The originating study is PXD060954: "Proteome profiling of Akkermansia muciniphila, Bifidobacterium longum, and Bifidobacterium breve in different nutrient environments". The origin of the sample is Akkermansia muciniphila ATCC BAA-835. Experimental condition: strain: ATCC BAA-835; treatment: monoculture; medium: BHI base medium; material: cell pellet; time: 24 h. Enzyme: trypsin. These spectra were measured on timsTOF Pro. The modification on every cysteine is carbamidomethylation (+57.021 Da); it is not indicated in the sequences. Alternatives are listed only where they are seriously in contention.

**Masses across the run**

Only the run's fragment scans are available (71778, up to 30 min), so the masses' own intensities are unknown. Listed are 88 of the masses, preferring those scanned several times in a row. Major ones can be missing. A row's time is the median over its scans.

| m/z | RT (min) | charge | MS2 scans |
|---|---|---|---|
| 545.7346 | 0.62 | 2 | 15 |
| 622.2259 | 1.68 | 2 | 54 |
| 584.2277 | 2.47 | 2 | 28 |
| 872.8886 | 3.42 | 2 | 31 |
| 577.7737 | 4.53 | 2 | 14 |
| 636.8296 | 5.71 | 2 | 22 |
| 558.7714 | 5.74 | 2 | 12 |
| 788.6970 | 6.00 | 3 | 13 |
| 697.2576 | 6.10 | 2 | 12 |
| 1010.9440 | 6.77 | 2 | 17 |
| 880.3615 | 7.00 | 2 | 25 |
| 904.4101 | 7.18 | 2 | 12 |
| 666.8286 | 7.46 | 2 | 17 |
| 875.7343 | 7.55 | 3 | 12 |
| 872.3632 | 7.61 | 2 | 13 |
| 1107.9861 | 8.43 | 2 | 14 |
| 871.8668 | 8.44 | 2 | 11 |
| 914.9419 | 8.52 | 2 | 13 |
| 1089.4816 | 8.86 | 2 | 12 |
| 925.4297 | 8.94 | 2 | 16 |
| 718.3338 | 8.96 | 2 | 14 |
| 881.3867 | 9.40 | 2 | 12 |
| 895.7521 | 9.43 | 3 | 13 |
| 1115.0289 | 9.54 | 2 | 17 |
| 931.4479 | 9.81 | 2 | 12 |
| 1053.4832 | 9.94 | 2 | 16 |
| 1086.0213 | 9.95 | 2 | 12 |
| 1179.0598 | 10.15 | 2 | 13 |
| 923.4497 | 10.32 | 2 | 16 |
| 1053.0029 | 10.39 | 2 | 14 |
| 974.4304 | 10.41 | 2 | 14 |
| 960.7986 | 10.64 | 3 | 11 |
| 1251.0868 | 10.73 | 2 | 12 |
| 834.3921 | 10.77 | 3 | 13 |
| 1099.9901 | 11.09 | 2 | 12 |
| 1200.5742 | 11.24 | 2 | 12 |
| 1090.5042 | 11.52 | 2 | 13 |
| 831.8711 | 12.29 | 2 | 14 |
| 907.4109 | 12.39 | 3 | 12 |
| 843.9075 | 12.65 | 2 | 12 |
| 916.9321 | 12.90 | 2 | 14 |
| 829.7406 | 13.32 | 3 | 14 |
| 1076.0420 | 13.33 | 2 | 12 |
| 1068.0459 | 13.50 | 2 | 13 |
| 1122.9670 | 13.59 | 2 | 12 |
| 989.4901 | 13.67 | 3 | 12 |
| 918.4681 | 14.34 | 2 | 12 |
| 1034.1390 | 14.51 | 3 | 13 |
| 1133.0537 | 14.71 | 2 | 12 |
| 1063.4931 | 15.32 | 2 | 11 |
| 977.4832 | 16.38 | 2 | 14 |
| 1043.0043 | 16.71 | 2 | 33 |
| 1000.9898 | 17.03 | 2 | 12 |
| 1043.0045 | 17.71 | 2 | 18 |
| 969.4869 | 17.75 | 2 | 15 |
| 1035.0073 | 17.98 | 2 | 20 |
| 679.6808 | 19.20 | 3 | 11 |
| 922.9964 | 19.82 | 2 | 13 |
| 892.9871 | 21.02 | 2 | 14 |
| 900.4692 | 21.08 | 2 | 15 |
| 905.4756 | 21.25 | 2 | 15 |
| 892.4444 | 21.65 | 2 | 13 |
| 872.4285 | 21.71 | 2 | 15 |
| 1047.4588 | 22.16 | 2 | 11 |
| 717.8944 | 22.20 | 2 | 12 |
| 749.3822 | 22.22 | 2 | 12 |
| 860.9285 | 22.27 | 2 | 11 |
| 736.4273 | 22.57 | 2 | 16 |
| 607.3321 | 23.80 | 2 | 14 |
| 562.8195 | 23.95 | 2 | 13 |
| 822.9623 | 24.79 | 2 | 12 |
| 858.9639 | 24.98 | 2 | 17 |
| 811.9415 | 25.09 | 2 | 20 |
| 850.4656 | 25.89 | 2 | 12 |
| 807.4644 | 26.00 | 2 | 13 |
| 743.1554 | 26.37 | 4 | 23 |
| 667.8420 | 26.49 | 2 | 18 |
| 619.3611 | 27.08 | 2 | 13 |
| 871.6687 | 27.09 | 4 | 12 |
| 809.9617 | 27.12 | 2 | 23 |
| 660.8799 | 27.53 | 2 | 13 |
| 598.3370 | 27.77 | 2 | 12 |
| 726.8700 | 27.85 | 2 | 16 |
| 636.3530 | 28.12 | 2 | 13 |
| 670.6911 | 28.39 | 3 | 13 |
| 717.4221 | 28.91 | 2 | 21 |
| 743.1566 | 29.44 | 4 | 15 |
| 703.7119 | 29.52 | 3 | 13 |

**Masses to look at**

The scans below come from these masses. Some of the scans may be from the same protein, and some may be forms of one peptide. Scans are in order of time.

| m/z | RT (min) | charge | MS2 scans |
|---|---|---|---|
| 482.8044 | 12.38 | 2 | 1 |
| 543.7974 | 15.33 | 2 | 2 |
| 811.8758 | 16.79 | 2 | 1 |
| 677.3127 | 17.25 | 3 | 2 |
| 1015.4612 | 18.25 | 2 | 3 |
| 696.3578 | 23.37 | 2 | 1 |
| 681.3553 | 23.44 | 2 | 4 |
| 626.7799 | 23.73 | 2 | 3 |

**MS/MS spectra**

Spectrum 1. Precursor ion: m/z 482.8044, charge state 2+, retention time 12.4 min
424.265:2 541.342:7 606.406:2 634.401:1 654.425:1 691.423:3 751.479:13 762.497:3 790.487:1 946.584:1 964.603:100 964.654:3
Peptide call: GRPLPLGVR
Estimated confidence: 99%
From: Enolase C-terminal domain-containing protein (Amuc_1816, B2UN23)
Peak annotations: 964.603: precursor; 751.479: y7; 541.342: y5; 691.423: b7; 762.497: a8; 424.265: b4; 606.406: a6; 634.401: b6; 654.425: y6; 790.487: b8

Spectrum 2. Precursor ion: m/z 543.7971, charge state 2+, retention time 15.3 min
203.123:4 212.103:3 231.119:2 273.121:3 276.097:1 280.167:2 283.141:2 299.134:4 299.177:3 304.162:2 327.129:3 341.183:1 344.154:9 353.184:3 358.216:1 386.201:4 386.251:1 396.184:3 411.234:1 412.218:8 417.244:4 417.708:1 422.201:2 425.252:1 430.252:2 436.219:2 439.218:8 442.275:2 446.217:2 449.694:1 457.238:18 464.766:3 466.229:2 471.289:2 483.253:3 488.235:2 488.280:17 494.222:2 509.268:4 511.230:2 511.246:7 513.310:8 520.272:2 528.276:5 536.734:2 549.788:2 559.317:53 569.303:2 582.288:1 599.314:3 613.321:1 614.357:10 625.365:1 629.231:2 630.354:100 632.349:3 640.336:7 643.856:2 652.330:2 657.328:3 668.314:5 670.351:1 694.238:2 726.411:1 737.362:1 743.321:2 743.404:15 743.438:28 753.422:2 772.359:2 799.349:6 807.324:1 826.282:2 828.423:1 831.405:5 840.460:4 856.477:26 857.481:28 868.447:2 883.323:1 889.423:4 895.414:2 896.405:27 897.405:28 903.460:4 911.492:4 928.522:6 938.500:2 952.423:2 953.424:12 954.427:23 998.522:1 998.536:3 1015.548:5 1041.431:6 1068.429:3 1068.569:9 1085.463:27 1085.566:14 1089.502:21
Peptide call: ASANLAAALER
Estimated confidence: 99%
From: Enolase C-terminal domain-containing protein (Amuc_1816, B2UN23)
Peak annotations: 630.354: y6; 559.317: y5; 857.481: y8; 743.438: y7; 457.238: b5; 488.280: y4; 344.154: b4; 511.246: b6-NH3; 928.522: y9; 528.276: b6; 1015.548: y10; 417.244: y3; 840.460: y8-NH3; 386.201: int SANL; 911.492: y9-NH3; 599.314: b7; 212.103: b3-H2O; 327.129: b4-NH3; 464.766: y9^2; 304.162: y2; 998.522: y10-NH3; 726.411: y7-NH3; 582.288: b7-NH3; 613.321: y6-NH3; 670.351: b8

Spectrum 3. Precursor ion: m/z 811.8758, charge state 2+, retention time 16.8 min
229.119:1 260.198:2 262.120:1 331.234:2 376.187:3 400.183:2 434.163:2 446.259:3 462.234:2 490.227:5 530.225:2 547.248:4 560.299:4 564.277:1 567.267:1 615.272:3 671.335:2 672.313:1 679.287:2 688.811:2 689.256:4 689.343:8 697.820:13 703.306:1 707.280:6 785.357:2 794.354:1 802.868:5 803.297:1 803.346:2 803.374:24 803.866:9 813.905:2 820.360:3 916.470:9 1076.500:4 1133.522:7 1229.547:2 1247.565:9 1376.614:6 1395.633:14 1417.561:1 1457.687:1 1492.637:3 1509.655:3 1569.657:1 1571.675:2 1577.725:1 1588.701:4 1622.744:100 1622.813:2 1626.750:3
Peptide call: LDFNGCLNENDALK
Estimated confidence: 99%
From: Enolase C-terminal domain-containing protein (Amuc_1816, B2UN23)
Peak annotations: 1622.744: precursor; 803.374: y7; 697.820: y12^2; 916.470: y8; 1247.565: y11; 689.343: y6; 1133.522: y10; 1376.614: y12-H2O; 707.280: b6; 490.227: b4; 802.868: precursor-H2O^2; 560.299: y5; 1076.500: y9; 547.248: b5; 1492.637: y13-NH3; 446.259: y4; 1509.655: y13; 376.187: b3; 820.360: b7; 615.272: y11-H2O^2; 331.234: y3; 688.811: y12-H2O^2; 530.225: b5-NH3; 434.163: int DFNG; 1229.547: y11-H2O; 803.346: b7-NH3; 679.287: a6; 671.335: y6-H2O; 260.198: y2; 462.234: a4; 672.313: y6-NH3; 229.119: b2; 567.267: y10^2

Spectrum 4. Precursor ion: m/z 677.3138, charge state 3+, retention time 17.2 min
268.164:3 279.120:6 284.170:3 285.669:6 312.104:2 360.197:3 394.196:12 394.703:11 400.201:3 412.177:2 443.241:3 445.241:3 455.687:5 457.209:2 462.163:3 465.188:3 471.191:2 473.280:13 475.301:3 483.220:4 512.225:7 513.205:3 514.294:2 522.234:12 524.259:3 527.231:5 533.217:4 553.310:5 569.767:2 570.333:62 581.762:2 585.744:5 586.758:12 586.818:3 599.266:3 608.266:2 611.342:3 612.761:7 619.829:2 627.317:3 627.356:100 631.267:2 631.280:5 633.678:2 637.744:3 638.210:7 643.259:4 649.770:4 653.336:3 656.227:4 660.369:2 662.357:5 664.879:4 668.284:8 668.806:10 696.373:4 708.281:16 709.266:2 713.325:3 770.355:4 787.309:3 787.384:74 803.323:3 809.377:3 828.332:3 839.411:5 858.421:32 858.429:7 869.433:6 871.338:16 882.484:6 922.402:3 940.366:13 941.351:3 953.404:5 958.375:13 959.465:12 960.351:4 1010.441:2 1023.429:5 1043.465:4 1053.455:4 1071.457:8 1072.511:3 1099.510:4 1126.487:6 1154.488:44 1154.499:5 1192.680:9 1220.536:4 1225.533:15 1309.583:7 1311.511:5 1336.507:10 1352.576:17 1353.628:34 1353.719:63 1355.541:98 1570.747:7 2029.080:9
Peptide call: MFYHEYSLTACGPLNAR
Estimated confidence: 99%
From: Enolase C-terminal domain-containing protein (Amuc_1816, B2UN23)
Peak annotations: 627.356: y6; 787.384: y7; 570.333: y5; 858.421: y8; 871.338: b6; 708.281: b5; 1225.533: b10-H2O; 940.366: b7-H2O; 958.375: b7; 473.280: y4; 394.196: y7^2; 586.758: b9^2; 959.465: y9; 1071.457: b8; 1570.747: y14-H2O; 285.669: y5^2; 279.120: b2; 527.231: b8-H2O^2; 1154.499: b9-H2O; 553.310: y5-NH3; 1053.455: b8-H2O; 770.355: y7-NH3; 1043.465: a8; 360.197: y3; 268.164: int GPL

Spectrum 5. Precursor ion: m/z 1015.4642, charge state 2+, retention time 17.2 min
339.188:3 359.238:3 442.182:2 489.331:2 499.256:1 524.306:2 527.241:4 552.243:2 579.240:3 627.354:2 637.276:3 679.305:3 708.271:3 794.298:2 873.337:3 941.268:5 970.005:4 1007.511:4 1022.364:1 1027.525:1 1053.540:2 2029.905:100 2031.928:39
Peptide call: MFYHEYSLTACGPLNAR
Estimated confidence: 90%
From: Enolase C-terminal domain-containing protein (Amuc_1816, B2UN23)
Peak annotations: 579.240: b4; 708.271: b5; 627.354: y6; 442.182: b3

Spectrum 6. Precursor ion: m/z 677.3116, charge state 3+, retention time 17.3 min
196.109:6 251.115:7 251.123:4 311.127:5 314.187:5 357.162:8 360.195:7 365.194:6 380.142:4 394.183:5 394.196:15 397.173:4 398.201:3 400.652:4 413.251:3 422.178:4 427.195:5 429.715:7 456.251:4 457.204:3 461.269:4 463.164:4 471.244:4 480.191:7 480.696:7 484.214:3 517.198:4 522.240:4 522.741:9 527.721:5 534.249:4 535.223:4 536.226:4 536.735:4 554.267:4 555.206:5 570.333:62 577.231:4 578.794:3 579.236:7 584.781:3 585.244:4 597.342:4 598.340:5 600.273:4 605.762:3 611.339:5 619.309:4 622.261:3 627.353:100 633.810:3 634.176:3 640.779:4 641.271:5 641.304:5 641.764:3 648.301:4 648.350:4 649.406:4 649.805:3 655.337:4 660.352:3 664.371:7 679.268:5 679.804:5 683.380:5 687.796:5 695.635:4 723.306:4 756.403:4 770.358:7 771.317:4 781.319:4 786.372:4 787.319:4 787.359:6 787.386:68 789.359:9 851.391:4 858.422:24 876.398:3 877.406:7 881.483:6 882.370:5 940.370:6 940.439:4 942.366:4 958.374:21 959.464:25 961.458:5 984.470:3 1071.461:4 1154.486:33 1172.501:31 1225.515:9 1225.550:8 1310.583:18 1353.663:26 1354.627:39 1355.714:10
Same precursor as scan 4 and at about the same time. Recurring here: that scan's b8, y3, y5, y6, y7, y7^2, y8 and y9.
Peptide call: MFYHEYSLTACGPLNAR
Estimated confidence: 99%
From: Enolase C-terminal domain-containing protein (Amuc_1816, B2UN23)
Peak annotations: 627.353: y6; 787.386: y7; 570.333: y5; 1154.486: b9-H2O; 1172.501: b9; 959.464: y9; 858.422: y8; 958.374: b7; 394.196: y7^2; 579.236: b4; 770.358: y7-NH3; 360.195: y3; 429.715: y8^2; 940.370: b7-H2O; 786.372: y14-NH3^2; 251.123: a2; 1071.461: b8; 536.226: b8^2; 517.198: int HEYS; 456.251: y4-NH3; 380.142: int EYS; 876.398: y15^2

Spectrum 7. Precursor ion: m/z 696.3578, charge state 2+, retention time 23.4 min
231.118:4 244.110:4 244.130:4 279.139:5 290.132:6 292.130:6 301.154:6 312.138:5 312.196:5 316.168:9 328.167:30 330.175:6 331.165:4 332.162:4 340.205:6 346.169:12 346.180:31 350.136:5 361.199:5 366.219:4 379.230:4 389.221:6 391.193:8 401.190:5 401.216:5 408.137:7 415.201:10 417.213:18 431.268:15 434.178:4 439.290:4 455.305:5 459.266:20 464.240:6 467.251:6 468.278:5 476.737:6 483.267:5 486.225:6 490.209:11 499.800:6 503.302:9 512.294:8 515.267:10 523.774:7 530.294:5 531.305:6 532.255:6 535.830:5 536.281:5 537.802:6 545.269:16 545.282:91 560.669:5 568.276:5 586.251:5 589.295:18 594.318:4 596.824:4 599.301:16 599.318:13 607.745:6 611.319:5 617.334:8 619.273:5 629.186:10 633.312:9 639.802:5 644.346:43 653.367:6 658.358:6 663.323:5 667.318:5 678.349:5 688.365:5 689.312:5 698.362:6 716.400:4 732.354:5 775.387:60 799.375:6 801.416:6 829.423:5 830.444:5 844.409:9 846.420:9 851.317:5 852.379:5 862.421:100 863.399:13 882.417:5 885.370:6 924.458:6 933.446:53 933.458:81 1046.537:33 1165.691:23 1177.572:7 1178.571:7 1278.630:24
Peptide call: LTMLASMVPSWR
Estimated confidence: 99%
From: Enolase C-terminal domain-containing protein (Amuc_1816, B2UN23)
Peak annotations: 862.421: y7; 545.282: y4; 933.458: y8; 775.387: y6; 644.346: y5; 1046.537: y9; 346.180: b3; 328.167: b3-H2O; 1278.630: y11; 459.266: b4; 417.213: int TMLA; 589.295: y10^2; 431.268: a4; 599.318: b6-H2O; 415.201: int SMVP; 515.267: y9-NH3^2; 844.409: y7-H2O; 316.168: int MLA; 512.294: b5-H2O; 617.334: b6; 1178.571: y10+i; 1177.572: y10; 523.774: y9^2; 530.294: b5; 361.199: y2; 829.423: b8-H2O

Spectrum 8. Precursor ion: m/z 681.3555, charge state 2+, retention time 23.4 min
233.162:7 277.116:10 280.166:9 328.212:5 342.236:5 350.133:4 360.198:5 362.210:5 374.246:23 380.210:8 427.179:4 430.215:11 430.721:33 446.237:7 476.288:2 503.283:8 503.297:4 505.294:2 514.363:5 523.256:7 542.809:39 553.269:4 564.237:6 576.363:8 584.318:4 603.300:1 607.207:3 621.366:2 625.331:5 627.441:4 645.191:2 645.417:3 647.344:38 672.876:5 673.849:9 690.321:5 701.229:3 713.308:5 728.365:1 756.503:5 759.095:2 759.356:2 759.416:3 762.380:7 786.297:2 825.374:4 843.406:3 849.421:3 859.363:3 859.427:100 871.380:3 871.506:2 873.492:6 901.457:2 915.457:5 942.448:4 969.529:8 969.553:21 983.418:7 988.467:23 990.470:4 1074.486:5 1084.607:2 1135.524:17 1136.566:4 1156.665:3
Peptide call: LLFEPDPFIDR
Estimated confidence: 99%
From: Enolase C-terminal domain-containing protein (Amuc_1816, B2UN23)
Peak annotations: 859.427: y7; 647.344: y5; 988.467: y8; 374.246: b3; 1135.524: y9; 430.215: y7^2; 277.116: int FE; 503.283: b4; 762.380: y6

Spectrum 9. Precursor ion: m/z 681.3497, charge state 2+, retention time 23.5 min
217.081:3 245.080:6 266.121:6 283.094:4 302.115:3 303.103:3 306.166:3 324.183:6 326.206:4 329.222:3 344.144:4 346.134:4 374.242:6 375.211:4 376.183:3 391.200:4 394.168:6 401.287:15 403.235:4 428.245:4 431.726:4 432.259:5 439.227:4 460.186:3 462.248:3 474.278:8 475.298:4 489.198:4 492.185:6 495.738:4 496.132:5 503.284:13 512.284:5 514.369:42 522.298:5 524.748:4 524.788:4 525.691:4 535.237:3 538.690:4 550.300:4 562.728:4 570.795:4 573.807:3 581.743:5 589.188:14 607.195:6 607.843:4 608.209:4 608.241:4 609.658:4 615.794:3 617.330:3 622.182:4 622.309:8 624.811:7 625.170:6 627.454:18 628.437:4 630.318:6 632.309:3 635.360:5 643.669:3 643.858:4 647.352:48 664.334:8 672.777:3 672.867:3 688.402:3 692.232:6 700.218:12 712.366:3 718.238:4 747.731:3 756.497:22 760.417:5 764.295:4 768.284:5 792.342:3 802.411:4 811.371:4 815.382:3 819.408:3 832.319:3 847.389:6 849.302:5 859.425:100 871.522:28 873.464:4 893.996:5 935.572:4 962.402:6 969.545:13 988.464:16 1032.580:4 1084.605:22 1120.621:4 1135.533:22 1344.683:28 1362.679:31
Same precursor as scan 8 and at about the same time. Recurring here: that scan's b3, b4, y5, y7, y8 and y9.
Peptide call: LLFEPDPFIDR
Estimated confidence: 90%
From: Enolase C-terminal domain-containing protein (Amuc_1816, B2UN23)
Peak annotations: 859.425: y7; 647.352: y5; 1135.533: y9; 988.464: y8; 503.284: b4; 624.811: y10^2; 324.183: y5^2; 374.242: b3; 630.318: y5-NH3; 403.235: y3; 550.300: y4; 489.198: int FEPD; 376.183: int FID

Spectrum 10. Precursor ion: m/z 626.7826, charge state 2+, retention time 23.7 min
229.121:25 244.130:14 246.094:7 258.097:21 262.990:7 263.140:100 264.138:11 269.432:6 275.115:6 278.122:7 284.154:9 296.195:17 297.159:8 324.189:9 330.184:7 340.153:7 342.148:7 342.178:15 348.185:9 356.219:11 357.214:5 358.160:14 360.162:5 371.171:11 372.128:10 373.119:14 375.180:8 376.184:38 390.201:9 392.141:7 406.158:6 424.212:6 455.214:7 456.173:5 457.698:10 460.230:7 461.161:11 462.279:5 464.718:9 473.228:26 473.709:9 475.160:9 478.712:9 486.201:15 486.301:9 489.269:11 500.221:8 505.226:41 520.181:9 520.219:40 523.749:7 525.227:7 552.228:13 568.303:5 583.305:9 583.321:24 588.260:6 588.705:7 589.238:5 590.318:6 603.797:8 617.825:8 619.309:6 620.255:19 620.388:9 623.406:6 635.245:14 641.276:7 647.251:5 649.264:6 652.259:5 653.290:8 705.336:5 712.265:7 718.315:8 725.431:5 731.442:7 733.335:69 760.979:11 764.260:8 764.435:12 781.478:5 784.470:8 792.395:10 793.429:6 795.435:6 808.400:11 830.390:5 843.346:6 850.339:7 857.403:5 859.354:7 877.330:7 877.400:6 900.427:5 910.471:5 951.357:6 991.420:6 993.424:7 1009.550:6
Peptide call: IDFIEDPCPF
Estimated confidence: 99%
From: Enolase C-terminal domain-containing protein (Amuc_1816, B2UN23)
Peak annotations: 263.140: y2; 733.335: b6; 505.226: int DFIE; 520.219: y4; 376.184: b3; 635.245: y5; 358.160: int IED; 373.119: int DPC; 489.269: b4; 348.185: a3; 390.201: int FIE; 859.354: y7-H2O; 455.214: int IEDP; 830.390: b7

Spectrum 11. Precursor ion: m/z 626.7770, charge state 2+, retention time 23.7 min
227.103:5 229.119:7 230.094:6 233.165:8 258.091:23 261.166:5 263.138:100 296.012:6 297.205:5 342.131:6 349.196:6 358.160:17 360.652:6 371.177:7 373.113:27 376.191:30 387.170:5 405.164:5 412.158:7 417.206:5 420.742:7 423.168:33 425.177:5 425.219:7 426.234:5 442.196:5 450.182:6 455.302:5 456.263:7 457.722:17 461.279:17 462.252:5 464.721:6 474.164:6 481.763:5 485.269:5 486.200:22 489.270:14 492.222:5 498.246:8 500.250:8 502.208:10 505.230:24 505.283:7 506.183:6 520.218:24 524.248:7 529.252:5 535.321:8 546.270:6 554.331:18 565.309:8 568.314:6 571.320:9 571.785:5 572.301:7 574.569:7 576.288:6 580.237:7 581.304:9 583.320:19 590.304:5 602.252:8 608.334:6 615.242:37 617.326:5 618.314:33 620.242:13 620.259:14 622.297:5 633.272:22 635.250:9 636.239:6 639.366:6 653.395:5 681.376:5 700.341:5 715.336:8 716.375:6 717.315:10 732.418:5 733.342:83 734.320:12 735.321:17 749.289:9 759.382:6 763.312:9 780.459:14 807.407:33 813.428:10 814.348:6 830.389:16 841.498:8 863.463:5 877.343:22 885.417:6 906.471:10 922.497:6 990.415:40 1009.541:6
The same precursor as scan 10 and at about the same time. Shared peaks include scan 10's b3, b4, b6, b7, y2, y4 and y5.
Peptide call: IDFIEDPCPF
Estimated confidence: 99%
From: Enolase C-terminal domain-containing protein (Amuc_1816, B2UN23)
Peak annotations: 263.138: y2; 733.342: b6; 990.415: b8; 618.314: b5; 423.168: y3; 376.191: b3; 505.230: int DFIE; 520.218: y4; 358.160: int IED; 461.279: a4; 830.389: b7; 489.270: b4; 502.208: y4-H2O; 635.250: y5; 715.336: b6-H2O; 229.119: b2; 342.131: int EDP

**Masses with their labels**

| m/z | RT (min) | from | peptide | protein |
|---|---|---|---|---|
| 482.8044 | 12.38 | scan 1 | GRPLPLGVR | Enolase C-terminal domain-containing protein (B2UN23) |
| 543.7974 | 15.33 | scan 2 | ASANLAAALER | Enolase C-terminal domain-containing protein (B2UN23) |
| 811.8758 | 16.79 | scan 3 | LDFNGCLNENDALK | Enolase C-terminal domain-containing protein (B2UN23) |
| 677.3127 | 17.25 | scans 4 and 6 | MFYHEYSLTACGPLNAR | Enolase C-terminal domain-containing protein (B2UN23) |
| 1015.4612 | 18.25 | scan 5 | MFYHEYSLTACGPLNAR | Enolase C-terminal domain-containing protein (B2UN23) |
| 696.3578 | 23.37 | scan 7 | LTMLASMVPSWR | Enolase C-terminal domain-containing protein (B2UN23) |
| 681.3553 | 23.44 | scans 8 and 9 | LLFEPDPFIDR | Enolase C-terminal domain-containing protein (B2UN23) |
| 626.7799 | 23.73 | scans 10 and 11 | IDFIEDPCPF | Enolase C-terminal domain-containing protein (B2UN23) |

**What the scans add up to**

- Scans 1, 2, 3, 4, 5, 6, 7, 8, 9, 10 and 11: 7 peptides of Enolase C-terminal domain-containing protein (Amuc_1816, B2UN23). These scans cover residues 1-17, 59-67, 122-144, 147-160, 173-182 and 276-286 of its 316 residues.